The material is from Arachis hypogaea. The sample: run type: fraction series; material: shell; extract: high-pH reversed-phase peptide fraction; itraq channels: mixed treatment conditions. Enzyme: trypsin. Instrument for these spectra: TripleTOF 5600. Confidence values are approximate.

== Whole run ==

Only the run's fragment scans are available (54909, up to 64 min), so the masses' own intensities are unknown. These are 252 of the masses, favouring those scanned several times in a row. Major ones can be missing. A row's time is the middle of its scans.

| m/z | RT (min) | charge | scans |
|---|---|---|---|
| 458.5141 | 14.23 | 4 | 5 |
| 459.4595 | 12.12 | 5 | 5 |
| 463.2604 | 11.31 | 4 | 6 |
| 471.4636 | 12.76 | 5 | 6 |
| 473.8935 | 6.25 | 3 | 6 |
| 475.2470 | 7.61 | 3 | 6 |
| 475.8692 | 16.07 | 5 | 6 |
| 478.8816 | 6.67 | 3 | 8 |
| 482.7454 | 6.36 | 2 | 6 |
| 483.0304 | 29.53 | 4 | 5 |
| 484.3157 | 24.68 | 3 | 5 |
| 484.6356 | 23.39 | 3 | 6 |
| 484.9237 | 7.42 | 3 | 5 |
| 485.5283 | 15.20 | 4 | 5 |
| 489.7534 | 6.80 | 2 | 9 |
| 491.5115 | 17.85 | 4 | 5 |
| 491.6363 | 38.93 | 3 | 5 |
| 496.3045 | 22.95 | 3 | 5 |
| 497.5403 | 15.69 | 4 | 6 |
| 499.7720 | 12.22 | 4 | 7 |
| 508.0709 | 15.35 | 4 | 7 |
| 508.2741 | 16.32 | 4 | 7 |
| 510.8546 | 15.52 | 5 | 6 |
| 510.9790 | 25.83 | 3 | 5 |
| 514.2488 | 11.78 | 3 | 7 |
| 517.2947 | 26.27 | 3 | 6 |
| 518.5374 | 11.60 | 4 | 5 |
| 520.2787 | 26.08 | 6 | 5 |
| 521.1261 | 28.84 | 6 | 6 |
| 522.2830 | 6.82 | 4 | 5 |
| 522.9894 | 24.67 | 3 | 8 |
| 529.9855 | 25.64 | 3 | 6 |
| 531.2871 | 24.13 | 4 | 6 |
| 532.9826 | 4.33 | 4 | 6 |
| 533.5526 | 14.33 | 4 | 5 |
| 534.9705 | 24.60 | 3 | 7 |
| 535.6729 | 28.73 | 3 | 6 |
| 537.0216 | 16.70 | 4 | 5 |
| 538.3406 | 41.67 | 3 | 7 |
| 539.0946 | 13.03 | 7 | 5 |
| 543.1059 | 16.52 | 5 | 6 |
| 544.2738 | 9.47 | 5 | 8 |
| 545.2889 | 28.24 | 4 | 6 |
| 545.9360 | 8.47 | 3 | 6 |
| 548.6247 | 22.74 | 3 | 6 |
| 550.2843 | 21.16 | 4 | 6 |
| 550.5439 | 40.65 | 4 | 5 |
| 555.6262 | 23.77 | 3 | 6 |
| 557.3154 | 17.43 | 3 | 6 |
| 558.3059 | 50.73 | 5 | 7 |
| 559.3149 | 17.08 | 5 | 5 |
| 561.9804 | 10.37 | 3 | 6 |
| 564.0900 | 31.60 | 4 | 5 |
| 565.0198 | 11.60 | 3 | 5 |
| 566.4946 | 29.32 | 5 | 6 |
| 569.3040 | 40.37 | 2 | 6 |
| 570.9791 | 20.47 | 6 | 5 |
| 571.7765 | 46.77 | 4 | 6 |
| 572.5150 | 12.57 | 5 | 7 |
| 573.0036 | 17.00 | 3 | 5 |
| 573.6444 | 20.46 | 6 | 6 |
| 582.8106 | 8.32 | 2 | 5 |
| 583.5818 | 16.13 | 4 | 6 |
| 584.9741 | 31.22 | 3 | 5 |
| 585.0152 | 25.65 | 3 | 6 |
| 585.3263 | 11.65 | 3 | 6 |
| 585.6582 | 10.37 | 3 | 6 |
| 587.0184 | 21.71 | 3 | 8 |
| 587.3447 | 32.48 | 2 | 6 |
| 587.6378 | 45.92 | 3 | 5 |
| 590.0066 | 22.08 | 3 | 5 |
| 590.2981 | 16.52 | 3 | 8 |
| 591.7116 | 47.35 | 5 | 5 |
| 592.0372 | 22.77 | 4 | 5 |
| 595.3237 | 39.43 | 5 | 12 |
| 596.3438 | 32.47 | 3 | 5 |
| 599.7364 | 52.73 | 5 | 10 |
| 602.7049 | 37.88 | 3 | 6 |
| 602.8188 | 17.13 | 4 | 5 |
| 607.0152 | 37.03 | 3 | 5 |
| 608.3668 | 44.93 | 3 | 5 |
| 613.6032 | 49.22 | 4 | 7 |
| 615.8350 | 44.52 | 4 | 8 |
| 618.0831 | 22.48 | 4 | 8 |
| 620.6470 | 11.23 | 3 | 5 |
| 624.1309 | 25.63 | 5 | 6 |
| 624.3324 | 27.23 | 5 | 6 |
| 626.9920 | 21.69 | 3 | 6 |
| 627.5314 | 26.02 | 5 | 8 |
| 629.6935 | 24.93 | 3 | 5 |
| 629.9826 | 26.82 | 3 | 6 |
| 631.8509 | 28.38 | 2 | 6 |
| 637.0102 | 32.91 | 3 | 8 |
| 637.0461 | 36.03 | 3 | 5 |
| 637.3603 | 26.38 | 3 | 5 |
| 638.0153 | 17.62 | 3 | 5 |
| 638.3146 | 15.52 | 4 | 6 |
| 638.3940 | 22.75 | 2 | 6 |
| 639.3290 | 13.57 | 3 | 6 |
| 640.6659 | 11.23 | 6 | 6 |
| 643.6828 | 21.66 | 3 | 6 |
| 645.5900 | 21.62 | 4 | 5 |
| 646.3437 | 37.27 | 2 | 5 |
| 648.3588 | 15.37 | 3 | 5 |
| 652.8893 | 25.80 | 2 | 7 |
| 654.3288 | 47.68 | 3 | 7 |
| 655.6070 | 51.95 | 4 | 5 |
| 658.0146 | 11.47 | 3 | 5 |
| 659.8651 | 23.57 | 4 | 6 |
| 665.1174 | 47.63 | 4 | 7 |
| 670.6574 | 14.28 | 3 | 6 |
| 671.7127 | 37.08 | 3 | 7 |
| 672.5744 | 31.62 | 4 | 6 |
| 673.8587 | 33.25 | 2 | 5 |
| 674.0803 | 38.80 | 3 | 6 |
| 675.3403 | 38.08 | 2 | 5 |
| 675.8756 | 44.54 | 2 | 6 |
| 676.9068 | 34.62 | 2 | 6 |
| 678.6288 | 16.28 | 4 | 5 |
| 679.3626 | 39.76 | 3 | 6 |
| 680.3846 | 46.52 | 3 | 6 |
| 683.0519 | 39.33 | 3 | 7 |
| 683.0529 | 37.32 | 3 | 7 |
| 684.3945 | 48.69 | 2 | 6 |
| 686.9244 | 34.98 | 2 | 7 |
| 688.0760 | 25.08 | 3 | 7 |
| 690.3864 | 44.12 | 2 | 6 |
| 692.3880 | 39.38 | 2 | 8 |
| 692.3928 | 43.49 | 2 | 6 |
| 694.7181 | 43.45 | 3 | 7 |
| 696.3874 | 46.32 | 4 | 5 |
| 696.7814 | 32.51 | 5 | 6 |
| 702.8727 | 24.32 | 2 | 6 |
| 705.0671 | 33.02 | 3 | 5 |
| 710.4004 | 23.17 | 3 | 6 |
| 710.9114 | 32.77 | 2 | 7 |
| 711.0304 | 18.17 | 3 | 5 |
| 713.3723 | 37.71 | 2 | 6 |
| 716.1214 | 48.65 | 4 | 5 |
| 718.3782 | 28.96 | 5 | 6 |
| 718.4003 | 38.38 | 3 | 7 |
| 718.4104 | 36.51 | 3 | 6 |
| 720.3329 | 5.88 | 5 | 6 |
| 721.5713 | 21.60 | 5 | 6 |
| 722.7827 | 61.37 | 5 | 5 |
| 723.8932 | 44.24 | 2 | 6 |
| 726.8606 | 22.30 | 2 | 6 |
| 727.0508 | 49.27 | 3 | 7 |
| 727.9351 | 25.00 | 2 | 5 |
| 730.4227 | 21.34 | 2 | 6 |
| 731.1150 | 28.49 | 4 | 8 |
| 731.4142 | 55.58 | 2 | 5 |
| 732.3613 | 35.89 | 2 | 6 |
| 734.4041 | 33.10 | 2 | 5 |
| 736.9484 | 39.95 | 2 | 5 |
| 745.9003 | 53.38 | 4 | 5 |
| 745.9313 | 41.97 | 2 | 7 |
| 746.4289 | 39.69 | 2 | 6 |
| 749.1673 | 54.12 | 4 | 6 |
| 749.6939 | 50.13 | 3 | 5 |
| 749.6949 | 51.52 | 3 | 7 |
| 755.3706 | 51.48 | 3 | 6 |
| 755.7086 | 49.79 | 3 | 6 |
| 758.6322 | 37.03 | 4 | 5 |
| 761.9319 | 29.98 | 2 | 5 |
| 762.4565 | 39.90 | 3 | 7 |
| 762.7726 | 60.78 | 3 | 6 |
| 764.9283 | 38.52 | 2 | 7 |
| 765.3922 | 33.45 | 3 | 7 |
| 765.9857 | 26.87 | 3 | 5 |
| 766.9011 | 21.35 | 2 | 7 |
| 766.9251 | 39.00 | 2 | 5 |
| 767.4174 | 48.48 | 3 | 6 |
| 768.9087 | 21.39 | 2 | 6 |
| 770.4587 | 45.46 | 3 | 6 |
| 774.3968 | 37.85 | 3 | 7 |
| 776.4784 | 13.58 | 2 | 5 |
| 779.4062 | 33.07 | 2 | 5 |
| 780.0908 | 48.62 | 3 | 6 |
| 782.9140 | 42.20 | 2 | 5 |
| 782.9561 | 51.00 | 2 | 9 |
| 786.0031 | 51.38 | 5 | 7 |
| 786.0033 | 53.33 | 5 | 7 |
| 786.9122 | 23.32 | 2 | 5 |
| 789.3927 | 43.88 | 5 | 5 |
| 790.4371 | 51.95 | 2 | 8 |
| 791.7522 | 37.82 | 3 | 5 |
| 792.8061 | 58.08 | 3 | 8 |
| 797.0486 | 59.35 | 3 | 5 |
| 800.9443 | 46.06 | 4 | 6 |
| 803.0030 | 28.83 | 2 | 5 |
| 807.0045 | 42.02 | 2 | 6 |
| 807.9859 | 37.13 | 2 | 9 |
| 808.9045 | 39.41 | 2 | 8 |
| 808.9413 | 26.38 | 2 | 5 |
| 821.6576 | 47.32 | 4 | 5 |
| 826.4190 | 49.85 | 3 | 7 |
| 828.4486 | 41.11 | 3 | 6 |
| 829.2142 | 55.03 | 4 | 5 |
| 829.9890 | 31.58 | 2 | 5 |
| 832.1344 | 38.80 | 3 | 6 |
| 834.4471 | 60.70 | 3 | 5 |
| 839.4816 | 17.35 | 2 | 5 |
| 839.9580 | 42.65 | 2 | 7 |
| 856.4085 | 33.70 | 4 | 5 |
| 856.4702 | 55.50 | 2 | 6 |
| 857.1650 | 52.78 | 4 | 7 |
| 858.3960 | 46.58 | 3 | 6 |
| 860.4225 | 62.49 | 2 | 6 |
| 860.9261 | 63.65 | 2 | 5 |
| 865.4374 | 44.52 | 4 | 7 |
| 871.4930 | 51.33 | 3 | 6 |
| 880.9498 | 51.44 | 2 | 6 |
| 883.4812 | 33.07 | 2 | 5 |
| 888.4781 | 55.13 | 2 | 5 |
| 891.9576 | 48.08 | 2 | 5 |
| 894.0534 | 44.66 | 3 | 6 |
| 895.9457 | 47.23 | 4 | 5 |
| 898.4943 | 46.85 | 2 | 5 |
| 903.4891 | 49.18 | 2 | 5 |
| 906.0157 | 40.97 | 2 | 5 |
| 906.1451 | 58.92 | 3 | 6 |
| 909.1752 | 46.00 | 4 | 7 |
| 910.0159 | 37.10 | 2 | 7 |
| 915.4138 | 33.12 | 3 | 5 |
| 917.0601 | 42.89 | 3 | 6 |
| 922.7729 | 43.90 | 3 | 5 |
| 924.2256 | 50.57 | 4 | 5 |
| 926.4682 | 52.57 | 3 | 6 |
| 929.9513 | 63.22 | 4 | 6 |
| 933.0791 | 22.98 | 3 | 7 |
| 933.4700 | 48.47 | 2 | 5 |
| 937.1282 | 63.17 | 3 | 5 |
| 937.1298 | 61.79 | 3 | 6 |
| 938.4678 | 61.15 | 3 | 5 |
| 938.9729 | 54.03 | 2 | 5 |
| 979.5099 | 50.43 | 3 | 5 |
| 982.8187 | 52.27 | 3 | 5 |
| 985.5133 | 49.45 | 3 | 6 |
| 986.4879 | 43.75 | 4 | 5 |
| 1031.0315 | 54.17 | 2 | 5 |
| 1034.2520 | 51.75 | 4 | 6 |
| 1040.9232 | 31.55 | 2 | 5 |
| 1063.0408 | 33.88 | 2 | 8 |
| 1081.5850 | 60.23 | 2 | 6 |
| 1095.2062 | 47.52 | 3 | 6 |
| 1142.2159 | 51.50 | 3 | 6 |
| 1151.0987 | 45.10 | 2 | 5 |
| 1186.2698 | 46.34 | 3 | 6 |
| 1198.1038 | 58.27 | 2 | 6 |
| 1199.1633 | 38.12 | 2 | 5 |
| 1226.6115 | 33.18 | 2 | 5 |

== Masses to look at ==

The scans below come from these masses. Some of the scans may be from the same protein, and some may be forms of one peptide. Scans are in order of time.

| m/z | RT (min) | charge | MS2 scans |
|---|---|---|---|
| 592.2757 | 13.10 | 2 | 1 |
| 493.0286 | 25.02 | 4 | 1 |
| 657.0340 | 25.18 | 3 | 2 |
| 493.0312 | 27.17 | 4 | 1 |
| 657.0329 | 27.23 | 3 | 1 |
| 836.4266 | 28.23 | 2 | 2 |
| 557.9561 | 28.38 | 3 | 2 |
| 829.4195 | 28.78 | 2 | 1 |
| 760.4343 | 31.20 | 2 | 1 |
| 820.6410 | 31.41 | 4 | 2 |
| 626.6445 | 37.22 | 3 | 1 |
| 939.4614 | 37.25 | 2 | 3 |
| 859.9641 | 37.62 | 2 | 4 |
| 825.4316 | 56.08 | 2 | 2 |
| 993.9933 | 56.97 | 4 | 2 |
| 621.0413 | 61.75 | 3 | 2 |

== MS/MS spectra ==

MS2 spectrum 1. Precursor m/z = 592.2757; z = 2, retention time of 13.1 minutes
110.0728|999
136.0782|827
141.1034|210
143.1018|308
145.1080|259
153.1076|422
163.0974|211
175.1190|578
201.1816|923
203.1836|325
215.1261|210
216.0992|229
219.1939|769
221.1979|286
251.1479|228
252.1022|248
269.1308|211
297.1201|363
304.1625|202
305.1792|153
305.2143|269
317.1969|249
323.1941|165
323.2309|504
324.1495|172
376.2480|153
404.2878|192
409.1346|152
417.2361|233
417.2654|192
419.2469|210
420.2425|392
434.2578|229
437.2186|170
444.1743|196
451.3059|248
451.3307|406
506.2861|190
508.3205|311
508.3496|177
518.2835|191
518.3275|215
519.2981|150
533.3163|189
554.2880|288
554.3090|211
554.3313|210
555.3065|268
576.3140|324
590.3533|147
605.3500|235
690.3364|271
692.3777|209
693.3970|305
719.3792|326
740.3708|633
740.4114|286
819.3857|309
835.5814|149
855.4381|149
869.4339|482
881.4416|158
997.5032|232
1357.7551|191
Fragment ions: 110.07 (imm(H)) | 175.12 (y1) | 297.12 (b3-H2O) | 304.16 (y2) | 444.17 (b4) | 554.31 (y4) | 740.37 (y5) | 869.43 (y6)
Sequence: [Acetyl]-GTNEWHIER
Match probability: 45%

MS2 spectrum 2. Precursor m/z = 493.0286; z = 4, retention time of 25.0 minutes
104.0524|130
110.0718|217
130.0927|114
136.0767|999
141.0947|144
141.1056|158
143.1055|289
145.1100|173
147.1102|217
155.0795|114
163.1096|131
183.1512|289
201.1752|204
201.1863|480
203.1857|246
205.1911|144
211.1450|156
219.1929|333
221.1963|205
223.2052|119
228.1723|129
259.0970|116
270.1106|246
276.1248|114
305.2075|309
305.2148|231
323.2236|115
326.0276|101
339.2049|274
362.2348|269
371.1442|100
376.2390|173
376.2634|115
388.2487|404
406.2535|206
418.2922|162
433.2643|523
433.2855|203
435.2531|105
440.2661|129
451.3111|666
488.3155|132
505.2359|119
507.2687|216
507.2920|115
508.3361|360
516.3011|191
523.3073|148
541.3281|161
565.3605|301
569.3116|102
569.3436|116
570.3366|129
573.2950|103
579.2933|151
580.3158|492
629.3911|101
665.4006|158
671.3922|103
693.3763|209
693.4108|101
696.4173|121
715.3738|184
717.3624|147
Fragment ions: 104.05 (imm(M)) | 433.26 (b2) | 451.31 (y1) | 508.34 (y2) | 516.30 (b3-CH4SO) | 565.36 (y3) | 580.32 (b3) | 629.39 (b4-CH4SO) | 693.38 (b4)
Sequence: [iTRAQ8plex]-AGM[Oxidation]IPLQMELGGK[iTRAQ8plex]
Match probability: 85%
Lower-ranked matches: [iTRAQ8plex]-AGMIPLQM[Oxidation]ELGGK[iTRAQ8plex] (prob. 5%)

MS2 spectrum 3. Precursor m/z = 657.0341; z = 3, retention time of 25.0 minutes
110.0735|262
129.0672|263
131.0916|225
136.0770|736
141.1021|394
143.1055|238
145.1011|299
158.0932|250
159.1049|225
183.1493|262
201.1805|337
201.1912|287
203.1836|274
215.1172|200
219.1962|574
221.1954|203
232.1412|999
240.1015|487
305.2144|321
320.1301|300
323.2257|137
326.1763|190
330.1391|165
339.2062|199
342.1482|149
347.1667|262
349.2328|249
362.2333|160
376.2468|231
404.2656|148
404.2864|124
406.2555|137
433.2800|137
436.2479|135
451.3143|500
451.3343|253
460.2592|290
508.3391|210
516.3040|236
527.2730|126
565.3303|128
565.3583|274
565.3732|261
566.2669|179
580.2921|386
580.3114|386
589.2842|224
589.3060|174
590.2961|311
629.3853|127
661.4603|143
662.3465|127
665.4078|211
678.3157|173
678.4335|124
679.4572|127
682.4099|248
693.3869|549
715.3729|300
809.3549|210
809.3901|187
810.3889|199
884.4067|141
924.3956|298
The same neutral mass as scan 2, at another charge and at about the same time. Shared peaks include that scan's b3, b4, y1, y2 and y3.
Fragment ions: 376.25 (b1) | 451.31 (y1) | 508.34 (y2) | 516.30 (b3-CH4SO) | 565.36 (y3) | 580.31 (b3) | 629.39 (b4-CH4SO) | 678.43 (y4) | 693.39 (b4)
Sequence: [iTRAQ8plex]-AGM[Oxidation]IPLQMELGGK[iTRAQ8plex]
Match probability: 90%

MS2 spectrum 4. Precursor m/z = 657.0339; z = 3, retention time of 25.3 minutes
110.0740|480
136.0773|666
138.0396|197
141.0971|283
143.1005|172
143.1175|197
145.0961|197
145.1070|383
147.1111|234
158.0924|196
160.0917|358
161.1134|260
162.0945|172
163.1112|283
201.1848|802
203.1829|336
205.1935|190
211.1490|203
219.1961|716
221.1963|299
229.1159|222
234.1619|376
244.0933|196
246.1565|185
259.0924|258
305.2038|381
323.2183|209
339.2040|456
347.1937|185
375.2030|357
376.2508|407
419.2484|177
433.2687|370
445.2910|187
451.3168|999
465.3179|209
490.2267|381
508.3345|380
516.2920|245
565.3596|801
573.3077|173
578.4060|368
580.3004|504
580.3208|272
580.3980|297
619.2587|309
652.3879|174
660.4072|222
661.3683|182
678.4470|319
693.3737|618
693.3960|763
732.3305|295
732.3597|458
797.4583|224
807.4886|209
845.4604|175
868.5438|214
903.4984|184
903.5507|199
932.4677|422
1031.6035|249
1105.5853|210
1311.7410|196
The same precursor as scan 3 and at about the same time. Shared peaks include scan 3's b1, b3, b4, y1, y2, y3 and y4.
Fragment ions: 246.16 (y2-NH3 2+) | 339.20 (int. PLQ) | 376.25 (b1) | 433.27 (b2) | 451.32 (y1) | 508.33 (y2) | 565.36 (y3) | 580.30 (b3) | 678.45 (y4) | 693.40 (b4) | 807.49 (y5) | 1031.60 (b7)
Sequence: [iTRAQ8plex]-AGM[Oxidation]IPLQMELGGK[iTRAQ8plex]
Match probability: 99%

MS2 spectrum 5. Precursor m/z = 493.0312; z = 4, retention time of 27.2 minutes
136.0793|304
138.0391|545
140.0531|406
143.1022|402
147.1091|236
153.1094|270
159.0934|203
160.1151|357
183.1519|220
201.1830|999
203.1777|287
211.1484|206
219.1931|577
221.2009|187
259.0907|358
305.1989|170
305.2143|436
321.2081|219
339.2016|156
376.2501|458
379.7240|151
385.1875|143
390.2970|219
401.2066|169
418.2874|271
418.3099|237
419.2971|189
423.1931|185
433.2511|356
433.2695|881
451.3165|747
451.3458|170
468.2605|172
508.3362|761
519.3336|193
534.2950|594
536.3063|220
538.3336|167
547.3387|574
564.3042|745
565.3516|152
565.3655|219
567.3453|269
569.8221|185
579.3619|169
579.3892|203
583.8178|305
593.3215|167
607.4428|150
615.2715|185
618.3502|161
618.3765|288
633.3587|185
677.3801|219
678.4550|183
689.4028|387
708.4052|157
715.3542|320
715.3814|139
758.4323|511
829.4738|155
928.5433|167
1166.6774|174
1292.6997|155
Same precursor as scan 2, but 2 min later. A modification may sit on another residue here, which would move the fragments between the two sites. The peaks in common include scan 2's b2, y1, y2 and y3.
Fragment ions: 305.21 (cleaved tag) | 339.20 (int. PLQ) | 376.25 (b1) | 433.27 (b2) | 451.32 (y1) | 508.34 (y2) | 536.31 (a3) | 564.30 (b3) | 565.37 (y3) | 678.46 (y4) | 1292.70 (y9)
Sequence: [iTRAQ8plex]-AGMIPLQM[Oxidation]ELGGK[iTRAQ8plex]
Match probability: 85%

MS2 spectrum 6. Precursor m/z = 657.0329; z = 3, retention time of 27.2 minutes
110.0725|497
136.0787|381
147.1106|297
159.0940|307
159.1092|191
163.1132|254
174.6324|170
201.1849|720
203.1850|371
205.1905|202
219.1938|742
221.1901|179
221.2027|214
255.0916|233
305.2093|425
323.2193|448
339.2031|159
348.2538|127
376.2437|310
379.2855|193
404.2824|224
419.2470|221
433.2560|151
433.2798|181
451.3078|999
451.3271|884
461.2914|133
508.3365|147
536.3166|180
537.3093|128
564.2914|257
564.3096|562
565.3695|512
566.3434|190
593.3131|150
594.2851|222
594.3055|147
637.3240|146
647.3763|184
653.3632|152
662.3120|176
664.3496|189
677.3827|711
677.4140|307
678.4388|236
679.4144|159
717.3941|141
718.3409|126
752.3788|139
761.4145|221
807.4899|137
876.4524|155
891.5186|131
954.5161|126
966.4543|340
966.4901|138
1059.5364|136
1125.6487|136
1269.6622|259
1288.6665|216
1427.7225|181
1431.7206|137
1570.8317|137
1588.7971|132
The same precursor as scan 4, but 2 min later. A modification may sit on another residue here, which would move the fragments between the two sites. Shared peaks include that scan's b1, b2, y1, y2, y3, y4 and y5.
Fragment ions: 305.21 (cleaved tag) | 339.20 (int. PLQ) | 348.25 (a1) | 376.24 (b1) | 433.28 (b2) | 451.33 (y1) | 508.34 (y2) | 536.32 (a3) | 564.31 (b3) | 565.37 (y3) | 677.38 (b4) | 678.44 (y4) | 807.49 (y5) | 954.52 (y6)
Sequence: [iTRAQ8plex]-AGMIPLQM[Oxidation]ELGGK[iTRAQ8plex]
Match probability: 99%

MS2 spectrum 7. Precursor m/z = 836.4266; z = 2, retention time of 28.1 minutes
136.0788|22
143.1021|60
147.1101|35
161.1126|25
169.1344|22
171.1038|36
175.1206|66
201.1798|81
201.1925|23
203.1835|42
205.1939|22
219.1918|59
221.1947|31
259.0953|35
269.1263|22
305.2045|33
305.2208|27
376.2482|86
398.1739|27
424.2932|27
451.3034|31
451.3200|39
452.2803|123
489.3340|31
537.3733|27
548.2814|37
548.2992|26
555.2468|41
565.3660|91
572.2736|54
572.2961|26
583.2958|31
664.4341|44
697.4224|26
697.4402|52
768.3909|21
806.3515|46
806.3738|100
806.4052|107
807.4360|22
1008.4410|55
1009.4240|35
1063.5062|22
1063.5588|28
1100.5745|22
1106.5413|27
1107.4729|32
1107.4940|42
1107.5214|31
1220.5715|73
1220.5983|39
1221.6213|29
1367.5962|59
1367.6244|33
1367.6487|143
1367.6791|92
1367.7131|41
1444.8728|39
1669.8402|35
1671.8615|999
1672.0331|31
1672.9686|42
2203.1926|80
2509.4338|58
Fragment ions: 175.12 (y1) | 424.29 (a1) | 452.28 (b1) | 537.37 (a2) | 555.25 (y5-NH3) | 565.37 (b2) | 572.27 (y5) | 664.43 (b3) | 806.37 (y7) | 1008.44 (y9) | 1100.57 (b7) | 1107.49 (y10) | 1220.60 (y11) | 1671.86 (prec)
Sequence: [iTRAQ8plex]-FLVSDSFPGNER
Match probability: 99%

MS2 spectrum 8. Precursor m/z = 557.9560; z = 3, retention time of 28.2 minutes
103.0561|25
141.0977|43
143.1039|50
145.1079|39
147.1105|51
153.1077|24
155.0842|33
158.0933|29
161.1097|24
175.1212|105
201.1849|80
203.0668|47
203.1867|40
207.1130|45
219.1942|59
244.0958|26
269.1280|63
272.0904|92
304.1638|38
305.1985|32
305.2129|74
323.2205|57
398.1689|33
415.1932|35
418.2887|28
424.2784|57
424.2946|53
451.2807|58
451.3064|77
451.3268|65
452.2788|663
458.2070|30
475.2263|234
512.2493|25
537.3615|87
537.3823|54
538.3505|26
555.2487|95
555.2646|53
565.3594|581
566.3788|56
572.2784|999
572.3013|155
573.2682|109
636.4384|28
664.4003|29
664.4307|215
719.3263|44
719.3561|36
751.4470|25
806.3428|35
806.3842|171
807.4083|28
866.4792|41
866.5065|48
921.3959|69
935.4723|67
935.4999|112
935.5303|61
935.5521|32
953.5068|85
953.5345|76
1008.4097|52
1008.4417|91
Same neutral mass as scan 7, at another charge and at about the same time. The peaks in common include that scan's b1, b2, b3, y1, y5, y7 and y9.
Fragment ions: 158.09 (y1-NH3) | 175.12 (y1) | 203.07 (int. SD) | 304.16 (y2) | 305.21 (cleaved tag) | 398.17 (int. PGNE) | 424.28 (a1) | 452.28 (b1) | 458.21 (y4-NH3) | 475.23 (y4) | 537.36 (a2) | 555.25 (y5-NH3) | 565.36 (b2) | 572.28 (y5) | 636.44 (a3) | 664.43 (b3) | 719.36 (y6) | 806.38 (y7) | 866.48 (b5) | 921.40 (y8) | 935.50 (b6-H2O) | 953.53 (b6) | 1008.44 (y9)
Sequence: [iTRAQ8plex]-FLVSDSFPGNER
Match probability: 99%

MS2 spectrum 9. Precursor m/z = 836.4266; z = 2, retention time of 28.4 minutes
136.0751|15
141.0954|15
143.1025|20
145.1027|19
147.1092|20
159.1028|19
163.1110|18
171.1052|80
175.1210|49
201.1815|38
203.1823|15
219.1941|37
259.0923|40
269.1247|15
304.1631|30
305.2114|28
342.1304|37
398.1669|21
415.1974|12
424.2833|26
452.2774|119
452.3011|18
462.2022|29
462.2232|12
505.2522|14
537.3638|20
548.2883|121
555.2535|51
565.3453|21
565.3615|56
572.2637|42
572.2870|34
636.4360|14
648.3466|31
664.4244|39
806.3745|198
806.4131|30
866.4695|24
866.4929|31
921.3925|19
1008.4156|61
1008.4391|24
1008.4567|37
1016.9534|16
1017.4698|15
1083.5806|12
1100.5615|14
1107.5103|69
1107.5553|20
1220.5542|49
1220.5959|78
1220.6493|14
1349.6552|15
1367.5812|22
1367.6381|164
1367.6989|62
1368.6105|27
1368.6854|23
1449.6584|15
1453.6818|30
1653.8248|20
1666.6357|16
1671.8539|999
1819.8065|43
Same precursor as scan 7 and at about the same time. Shared peaks include that scan's b2, b3, y1, y5, y7, y9, y10 and y11.
Fragment ions: 175.12 (y1) | 269.12 (int. PGN) | 304.16 (y2) | 305.21 (cleaved tag) | 398.17 (int. PGNE) | 424.28 (a1) | 452.28 (b1) | 537.36 (a2) | 555.25 (y5-NH3) | 565.36 (b2) | 572.29 (y5) | 636.44 (a3) | 664.42 (b3) | 806.37 (y7) | 866.49 (b5) | 921.39 (y8) | 1008.44 (y9) | 1107.51 (y10) | 1220.60 (y11) | 1368.69 (b10)
Sequence: [iTRAQ8plex]-FLVSDSFPGNER
Match probability: 99%

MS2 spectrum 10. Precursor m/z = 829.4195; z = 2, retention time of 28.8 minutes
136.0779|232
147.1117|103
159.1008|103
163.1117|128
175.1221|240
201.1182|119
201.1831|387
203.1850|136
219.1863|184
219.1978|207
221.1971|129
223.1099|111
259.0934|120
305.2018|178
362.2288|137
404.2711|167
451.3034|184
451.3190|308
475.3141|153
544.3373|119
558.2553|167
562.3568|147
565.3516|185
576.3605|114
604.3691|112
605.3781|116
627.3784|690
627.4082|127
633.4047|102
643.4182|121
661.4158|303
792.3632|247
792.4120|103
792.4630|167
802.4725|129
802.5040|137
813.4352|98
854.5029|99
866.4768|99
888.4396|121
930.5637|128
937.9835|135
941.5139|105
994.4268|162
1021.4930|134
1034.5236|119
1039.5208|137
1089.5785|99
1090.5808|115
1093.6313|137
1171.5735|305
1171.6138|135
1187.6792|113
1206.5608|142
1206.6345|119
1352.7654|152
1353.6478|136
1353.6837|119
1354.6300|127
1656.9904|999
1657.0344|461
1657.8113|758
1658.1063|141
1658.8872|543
Fragment ions: 175.12 (y1) | 558.26 (y5) | 565.35 (b2) | 792.36 (y7) | 866.48 (b5) | 994.43 (y9) | 1206.56 (y11)
Sequence: [iTRAQ8plex]-FLVSDSFPGNDR
Match probability: 90%

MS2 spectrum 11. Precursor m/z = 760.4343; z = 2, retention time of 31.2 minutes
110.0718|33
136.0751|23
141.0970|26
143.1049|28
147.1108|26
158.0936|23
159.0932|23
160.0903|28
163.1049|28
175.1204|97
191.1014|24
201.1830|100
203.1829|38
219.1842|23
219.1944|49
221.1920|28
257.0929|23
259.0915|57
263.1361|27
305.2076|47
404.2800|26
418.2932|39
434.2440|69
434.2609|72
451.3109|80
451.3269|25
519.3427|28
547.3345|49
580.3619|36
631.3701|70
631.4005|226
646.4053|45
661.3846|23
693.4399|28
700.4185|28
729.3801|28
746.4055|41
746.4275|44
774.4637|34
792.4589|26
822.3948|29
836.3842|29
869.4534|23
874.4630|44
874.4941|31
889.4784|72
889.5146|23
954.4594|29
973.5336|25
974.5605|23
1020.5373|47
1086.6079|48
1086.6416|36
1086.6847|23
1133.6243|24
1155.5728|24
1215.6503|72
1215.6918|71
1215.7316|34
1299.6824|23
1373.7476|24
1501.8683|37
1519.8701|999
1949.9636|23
Fragment ions: 158.09 (y1-NH3) | 175.12 (y1) | 434.26 (b1) | 519.34 (a2) | 547.33 (b2) | 631.40 (y5) | 646.41 (b3) | 746.43 (y6) | 774.46 (b4) | 874.49 (y7) | 889.48 (b5) | 973.53 (y8) | 1020.54 (b6) | 1086.64 (y9) | 1133.62 (b7) | 1215.65 (b8-NH3)
Sequence: [iTRAQ8plex]-ELVQN[Deamidated]MLVLR
Match probability: 99%

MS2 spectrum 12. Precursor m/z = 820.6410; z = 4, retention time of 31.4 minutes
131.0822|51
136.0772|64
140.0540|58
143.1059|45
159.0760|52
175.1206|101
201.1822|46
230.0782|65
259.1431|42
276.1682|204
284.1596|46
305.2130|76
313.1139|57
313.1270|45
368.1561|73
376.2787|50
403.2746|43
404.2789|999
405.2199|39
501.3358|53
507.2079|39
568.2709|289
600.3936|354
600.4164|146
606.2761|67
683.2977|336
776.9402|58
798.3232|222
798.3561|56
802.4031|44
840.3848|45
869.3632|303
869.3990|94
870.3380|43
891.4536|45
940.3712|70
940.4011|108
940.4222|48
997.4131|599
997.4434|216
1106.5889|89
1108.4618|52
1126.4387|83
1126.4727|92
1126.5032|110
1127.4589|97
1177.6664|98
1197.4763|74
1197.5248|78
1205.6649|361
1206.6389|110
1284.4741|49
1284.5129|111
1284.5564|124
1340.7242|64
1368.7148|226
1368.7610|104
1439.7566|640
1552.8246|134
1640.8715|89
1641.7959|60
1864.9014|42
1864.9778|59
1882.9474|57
Fragment ions: none
Sequence: no peptide assigned

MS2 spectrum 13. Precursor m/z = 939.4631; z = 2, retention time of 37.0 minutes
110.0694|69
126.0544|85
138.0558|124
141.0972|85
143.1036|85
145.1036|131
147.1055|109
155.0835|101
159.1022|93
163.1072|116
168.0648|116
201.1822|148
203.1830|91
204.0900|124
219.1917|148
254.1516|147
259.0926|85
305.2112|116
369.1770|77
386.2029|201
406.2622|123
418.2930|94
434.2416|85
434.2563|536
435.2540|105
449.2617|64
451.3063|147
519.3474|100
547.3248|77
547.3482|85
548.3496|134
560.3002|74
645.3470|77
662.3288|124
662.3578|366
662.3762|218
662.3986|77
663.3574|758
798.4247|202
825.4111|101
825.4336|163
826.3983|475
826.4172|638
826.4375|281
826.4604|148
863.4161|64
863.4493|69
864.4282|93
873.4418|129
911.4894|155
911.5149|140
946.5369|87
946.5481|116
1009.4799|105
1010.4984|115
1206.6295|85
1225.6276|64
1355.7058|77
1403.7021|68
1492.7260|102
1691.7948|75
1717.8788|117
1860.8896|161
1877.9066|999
Fragment ions: 110.07 (imm(H)) | 305.21 (cleaved tag) | 369.18 (y4-NH3) | 386.20 (y4) | 449.26 (b2) | 560.30 (b3-H2O) | 863.45 (b6) | 864.43 (b14-H2O 2+) | 873.44 (b14 2+) | 1010.50 (b7) | 1206.63 (b9-H2O) | 1355.71 (b10) | 1492.73 (b11)
Sequence: [iTRAQ8plex]-GSEIGDFLTMHPGVN
Match probability: 55%

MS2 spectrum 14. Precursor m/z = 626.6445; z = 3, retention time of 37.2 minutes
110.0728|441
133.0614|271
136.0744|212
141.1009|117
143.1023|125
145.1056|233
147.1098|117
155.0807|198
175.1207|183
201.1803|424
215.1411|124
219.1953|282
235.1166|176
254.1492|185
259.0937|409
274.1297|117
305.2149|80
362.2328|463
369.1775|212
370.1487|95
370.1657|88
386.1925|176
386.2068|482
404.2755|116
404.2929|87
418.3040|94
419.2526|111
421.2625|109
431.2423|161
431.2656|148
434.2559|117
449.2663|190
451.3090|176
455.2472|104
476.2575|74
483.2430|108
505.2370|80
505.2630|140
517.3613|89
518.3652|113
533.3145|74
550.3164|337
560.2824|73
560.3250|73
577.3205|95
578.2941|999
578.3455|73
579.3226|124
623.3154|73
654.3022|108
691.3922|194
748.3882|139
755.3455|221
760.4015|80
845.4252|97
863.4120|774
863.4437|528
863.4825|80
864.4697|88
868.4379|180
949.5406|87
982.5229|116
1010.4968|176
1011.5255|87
Fragment ions: 110.07 (imm(H)) | 133.06 (y1) | 254.15 (int. PGV) | 305.21 (cleaved tag) | 362.23 (b1) | 369.18 (y4-NH3) | 386.21 (y4) | 449.27 (b2) | 550.32 (a3) | 654.30 (y6) | 691.39 (b4) | 755.35 (y7) | 845.43 (b6-H2O) | 863.44 (b6) | 868.44 (y8) | 1010.50 (b7)
Sequence: [iTRAQ8plex]-GSEIGDFLTMHPGVN
Match probability: 99%

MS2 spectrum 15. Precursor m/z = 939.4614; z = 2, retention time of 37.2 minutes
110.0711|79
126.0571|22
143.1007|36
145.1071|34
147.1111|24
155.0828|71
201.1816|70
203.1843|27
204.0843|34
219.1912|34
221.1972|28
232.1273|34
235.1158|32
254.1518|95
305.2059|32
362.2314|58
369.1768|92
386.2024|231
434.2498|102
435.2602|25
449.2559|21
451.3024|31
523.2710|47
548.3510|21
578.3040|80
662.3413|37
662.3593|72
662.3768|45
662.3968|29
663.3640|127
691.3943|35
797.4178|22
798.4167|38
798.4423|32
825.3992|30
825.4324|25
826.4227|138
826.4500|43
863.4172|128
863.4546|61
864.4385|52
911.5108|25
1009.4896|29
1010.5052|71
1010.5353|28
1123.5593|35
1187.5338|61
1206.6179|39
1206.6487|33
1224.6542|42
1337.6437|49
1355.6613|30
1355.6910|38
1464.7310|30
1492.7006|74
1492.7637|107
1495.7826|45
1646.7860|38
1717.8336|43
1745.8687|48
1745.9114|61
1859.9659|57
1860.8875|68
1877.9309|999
Same neutral mass as scan 14, in a different charge state and at about the same time. Recurring here: scan 14's b1, b4, b6, b7 and y4.
Fragment ions: 110.07 (imm(H)) | 232.13 (y2) | 362.23 (b1) | 369.18 (y4-NH3) | 386.20 (y4) | 523.27 (y5) | 578.30 (b3) | 691.39 (b4) | 863.45 (b6) | 864.44 (b14-H2O 2+) | 1010.51 (b7) | 1187.53 (y11) | 1206.62 (b9-H2O) | 1224.65 (b9) | 1355.69 (b10) | 1464.73 (a11) | 1492.76 (b11) | 1646.79 (b13) | 1745.87 (b14) | 1877.93 (prec)
Sequence: [iTRAQ8plex]-GSEIGDFLTMHPGVN
Match probability: 99%

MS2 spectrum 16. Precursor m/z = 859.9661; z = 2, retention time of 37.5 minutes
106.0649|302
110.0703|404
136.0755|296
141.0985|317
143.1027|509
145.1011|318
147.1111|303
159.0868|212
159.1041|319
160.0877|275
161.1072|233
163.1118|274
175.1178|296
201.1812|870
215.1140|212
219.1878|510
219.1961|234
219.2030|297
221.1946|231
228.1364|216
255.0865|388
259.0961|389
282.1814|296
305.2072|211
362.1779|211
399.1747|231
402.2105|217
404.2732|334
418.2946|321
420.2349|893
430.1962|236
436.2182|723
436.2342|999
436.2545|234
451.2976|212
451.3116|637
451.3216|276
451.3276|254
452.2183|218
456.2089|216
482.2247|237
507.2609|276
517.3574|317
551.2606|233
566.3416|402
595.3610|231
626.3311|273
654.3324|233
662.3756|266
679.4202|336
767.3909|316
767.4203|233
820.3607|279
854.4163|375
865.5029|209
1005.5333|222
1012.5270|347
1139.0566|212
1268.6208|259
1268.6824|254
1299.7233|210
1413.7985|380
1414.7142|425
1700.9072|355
Fragment ions: 420.23 (b1) | 451.32 (y1) | 507.26 (b2) | 566.34 (y2) | 626.33 (a3) | 654.33 (b3) | 679.42 (y3) | 767.42 (b4) | 865.50 (y4) | 1268.62 (b8) | 1299.72 (y8)
Sequence: [iTRAQ8plex]-N[Deamidated]SFISWIDK[iTRAQ8plex]
Match probability: 90%

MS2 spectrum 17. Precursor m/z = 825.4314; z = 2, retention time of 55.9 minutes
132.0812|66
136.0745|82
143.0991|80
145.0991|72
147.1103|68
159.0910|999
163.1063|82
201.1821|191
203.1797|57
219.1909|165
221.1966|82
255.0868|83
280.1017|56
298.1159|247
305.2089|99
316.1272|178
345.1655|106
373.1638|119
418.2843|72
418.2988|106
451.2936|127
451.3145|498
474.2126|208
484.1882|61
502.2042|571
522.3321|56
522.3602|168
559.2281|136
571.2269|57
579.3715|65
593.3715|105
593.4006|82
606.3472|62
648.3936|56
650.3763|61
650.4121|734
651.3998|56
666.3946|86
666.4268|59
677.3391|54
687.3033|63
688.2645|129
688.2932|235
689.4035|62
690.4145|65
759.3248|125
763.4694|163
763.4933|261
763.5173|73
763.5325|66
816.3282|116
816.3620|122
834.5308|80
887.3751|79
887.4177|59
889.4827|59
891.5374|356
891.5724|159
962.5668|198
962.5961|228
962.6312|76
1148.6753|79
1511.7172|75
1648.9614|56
Fragment ions: 159.09 (imm(W)) | 298.12 (b2-H2O) | 316.13 (b2) | 373.16 (int. WW) | 451.31 (y1) | 474.21 (a3) | 502.20 (b3) | 522.36 (y2) | 593.40 (y3) | 650.41 (y4) | 688.29 (b4) | 759.32 (b5) | 763.49 (y5) | 816.36 (b6) | 834.53 (y6) | 887.38 (b7) | 891.57 (y7) | 962.60 (y8) | 1148.68 (y9)
Sequence: [Acetyl]-SWWWAGAIGAAK[iTRAQ8plex]
Match probability: 99%

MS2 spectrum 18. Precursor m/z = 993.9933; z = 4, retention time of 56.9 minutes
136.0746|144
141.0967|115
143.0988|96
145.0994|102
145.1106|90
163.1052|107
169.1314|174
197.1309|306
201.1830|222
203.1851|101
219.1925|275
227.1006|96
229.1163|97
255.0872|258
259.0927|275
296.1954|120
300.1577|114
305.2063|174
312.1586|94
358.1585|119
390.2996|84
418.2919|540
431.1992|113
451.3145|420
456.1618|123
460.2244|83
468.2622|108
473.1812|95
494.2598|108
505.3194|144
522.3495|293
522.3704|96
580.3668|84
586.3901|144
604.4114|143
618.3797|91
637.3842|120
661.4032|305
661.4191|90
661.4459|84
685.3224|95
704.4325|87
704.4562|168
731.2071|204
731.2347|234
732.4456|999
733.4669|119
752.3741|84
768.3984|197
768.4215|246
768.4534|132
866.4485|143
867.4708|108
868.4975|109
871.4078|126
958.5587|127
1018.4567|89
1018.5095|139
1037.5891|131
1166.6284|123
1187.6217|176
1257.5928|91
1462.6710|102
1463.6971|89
Fragment ions: 296.20 (int. PVV) | 390.30 (a1) | 418.29 (b1) | 451.31 (y1) | 505.32 (b2) | 522.35 (y2) | 586.39 (b3-H2O) | 637.38 (y3) | 661.42 (b4) | 704.46 (a5) | 732.45 (b5) | 768.42 (y4) | 867.47 (y5) | 958.56 (b7) | 1037.59 (y7) | 1166.63 (y8) | 1187.62 (b9) | 1462.67 (b11)
Sequence: [iTRAQ8plex]-LSVGAPENDC[Carbamidomethyl]DITPVVSESSANFIEGLVMDAK[iTRAQ8plex]
Match probability: 90%

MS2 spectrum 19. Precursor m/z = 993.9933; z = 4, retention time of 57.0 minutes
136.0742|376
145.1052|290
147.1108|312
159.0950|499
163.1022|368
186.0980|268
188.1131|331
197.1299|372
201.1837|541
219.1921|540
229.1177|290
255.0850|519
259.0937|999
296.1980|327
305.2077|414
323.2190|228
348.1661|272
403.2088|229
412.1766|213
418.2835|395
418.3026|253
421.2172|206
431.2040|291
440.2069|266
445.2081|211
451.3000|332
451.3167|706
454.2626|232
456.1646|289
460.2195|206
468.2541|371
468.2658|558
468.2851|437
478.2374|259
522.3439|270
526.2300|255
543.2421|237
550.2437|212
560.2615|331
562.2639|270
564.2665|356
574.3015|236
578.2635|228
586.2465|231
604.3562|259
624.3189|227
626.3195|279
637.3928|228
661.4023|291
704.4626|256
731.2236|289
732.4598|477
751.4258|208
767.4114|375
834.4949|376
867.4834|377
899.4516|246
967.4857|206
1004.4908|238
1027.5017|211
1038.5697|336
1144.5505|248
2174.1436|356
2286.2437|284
Same precursor as scan 18 and at about the same time. Recurring here: that scan's b1, b5, y1, y3 and y5.
Fragment ions: 418.30 (b1) | 451.32 (y1) | 637.39 (y3) | 704.46 (a5) | 732.46 (b5) | 867.48 (y5)
Sequence: [iTRAQ8plex]-LSVGAPENDC[Carbamidomethyl]DITPVVSESSANFIEGLVMDAK[iTRAQ8plex]
Match probability: 60%

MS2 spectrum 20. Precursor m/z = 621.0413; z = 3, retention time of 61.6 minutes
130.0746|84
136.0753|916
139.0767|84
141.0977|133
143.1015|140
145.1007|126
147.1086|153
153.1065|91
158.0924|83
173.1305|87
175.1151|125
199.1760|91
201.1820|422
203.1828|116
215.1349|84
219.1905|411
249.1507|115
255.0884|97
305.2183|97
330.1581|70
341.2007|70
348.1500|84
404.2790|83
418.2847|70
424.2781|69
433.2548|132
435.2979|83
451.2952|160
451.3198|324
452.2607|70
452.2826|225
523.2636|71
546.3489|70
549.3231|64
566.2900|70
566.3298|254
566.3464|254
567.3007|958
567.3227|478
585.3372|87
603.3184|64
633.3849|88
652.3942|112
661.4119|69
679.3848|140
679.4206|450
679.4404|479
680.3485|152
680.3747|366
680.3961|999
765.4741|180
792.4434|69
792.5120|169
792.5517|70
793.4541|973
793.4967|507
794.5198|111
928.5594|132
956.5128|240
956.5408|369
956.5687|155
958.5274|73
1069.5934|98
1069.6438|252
Fragment ions: 136.08 (imm(Y)) | 424.28 (a1) | 451.32 (y1) | 452.28 (b1) | 549.32 (y2-NH3) | 566.35 (y2) | 567.30 (b2) | 652.39 (a3) | 661.41 (y3-H2O) | 679.42 (y3) | 680.40 (b3) | 792.51 (y4) | 956.54 (b5) | 1069.64 (b6)
Sequence: [iTRAQ8plex]-FDLIYLILDK[iTRAQ8plex]
Match probability: 99%

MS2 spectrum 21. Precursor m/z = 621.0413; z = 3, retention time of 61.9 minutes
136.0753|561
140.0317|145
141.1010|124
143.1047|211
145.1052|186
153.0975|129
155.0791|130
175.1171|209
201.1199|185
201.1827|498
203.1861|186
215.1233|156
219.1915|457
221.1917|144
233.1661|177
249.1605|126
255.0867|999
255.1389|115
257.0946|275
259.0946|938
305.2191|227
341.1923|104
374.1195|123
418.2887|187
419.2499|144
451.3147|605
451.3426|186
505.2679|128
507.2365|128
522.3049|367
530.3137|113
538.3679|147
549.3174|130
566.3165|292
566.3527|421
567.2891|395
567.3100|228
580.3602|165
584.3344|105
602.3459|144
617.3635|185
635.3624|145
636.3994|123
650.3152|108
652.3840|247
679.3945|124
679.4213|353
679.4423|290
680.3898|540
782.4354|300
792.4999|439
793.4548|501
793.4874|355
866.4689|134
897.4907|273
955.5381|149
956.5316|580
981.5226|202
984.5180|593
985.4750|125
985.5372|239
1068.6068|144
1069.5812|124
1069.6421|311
Same precursor as scan 20 and at about the same time. Shared peaks include scan 20's b2, b3, b5, b6, y1, y2, y3 and y4.
Fragment ions: 136.08 (imm(Y)) | 451.31 (y1) | 505.27 (int. DLIY) | 549.32 (y2-NH3) | 566.35 (y2) | 567.31 (b2) | 679.42 (y3) | 680.39 (b3) | 792.50 (y4) | 793.49 (b4) | 956.53 (b5) | 1069.64 (b6)
Sequence: [iTRAQ8plex]-FDLIYLILDK[iTRAQ8plex]
Match probability: 99%

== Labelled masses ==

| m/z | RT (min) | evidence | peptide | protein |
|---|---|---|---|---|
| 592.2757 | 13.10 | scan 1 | [Acetyl]-GTNEWHIER (only a guess) | Glucose-6-phosphate 1-dehydrogenase (A0A445EUJ0), if the peptide is right |
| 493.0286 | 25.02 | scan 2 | [iTRAQ8plex]-AGM[Oxidation]IPLQMELGGK[iTRAQ8plex] (site uncertain) | NADP-dependent glyceraldehyde-3-phosphate dehydrogenase (A0A445AVK1) |
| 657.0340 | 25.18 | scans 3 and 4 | [iTRAQ8plex]-AGM[Oxidation]IPLQMELGGK[iTRAQ8plex] | NADP-dependent glyceraldehyde-3-phosphate dehydrogenase (A0A445AVK1) |
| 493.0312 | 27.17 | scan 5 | [iTRAQ8plex]-AGMIPLQM[Oxidation]ELGGK[iTRAQ8plex] | NADP-dependent glyceraldehyde-3-phosphate dehydrogenase (A0A445AVK1) |
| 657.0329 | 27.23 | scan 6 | [iTRAQ8plex]-AGMIPLQM[Oxidation]ELGGK[iTRAQ8plex] | NADP-dependent glyceraldehyde-3-phosphate dehydrogenase (A0A445AVK1) |
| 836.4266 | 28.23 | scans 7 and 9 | [iTRAQ8plex]-FLVSDSFPGNER | NADP-dependent glyceraldehyde-3-phosphate dehydrogenase (A0A445AVK1) |
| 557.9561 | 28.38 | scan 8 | [iTRAQ8plex]-FLVSDSFPGNER | NADP-dependent glyceraldehyde-3-phosphate dehydrogenase (A0A445AVK1) |
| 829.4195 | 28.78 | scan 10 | [iTRAQ8plex]-FLVSDSFPGNDR | a variant or close relative of NADP-dependent glyceraldehyde-3-phosphate dehydrogenase (A0A445AVK1) |
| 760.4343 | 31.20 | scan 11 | [iTRAQ8plex]-ELVQN[Deamidated]MLVLR | Glucose-6-phosphate 1-dehydrogenase (A0A445EUJ0) |
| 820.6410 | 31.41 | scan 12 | not assigned | - |
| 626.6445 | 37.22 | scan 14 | [iTRAQ8plex]-GSEIGDFLTMHPGVN | NADP-dependent glyceraldehyde-3-phosphate dehydrogenase (A0A445AVK1) |
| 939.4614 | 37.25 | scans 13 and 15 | [iTRAQ8plex]-GSEIGDFLTMHPGVN | NADP-dependent glyceraldehyde-3-phosphate dehydrogenase (A0A445AVK1) |
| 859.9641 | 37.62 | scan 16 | [iTRAQ8plex]-N[Deamidated]SFISWIDK[iTRAQ8plex] | PRISE-like Rossmann-fold domain-containing protein (A0A445D0U4) |
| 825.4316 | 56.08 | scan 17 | [Acetyl]-SWWWAGAIGAAK[iTRAQ8plex] | PRISE-like Rossmann-fold domain-containing protein (A0A445D0U4) |
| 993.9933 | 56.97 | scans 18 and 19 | [iTRAQ8plex]-LSVGAPENDC[Carbamidomethyl]DITPVVSESSANFIEGLVMDAK[iTRAQ8plex] | NADP-dependent glyceraldehyde-3-phosphate dehydrogenase (A0A445AVK1) |
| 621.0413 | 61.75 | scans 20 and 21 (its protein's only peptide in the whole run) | [iTRAQ8plex]-FDLIYLILDK[iTRAQ8plex] | DNA replication licensing factor MCM4 (A0A445E2W4) (rests on one peptide) |

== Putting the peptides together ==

- Scans 2, 3, 4, 5, 6, 7, 8, 9, 10, 14, 15 and 18: 5 peptides of NADP-dependent glyceraldehyde-3-phosphate dehydrogenase (Ahy_B01g055207, A0A445AVK1) or of its close relatives. Scans 13 and 19 may belong here too.
- Scans 16 and 17: 2 peptides of PRISE-like Rossmann-fold domain-containing protein (Ahy_A05g022481, A0A445D0U4). These scans cover residues 2-13 and 407-415 of its 458 residues.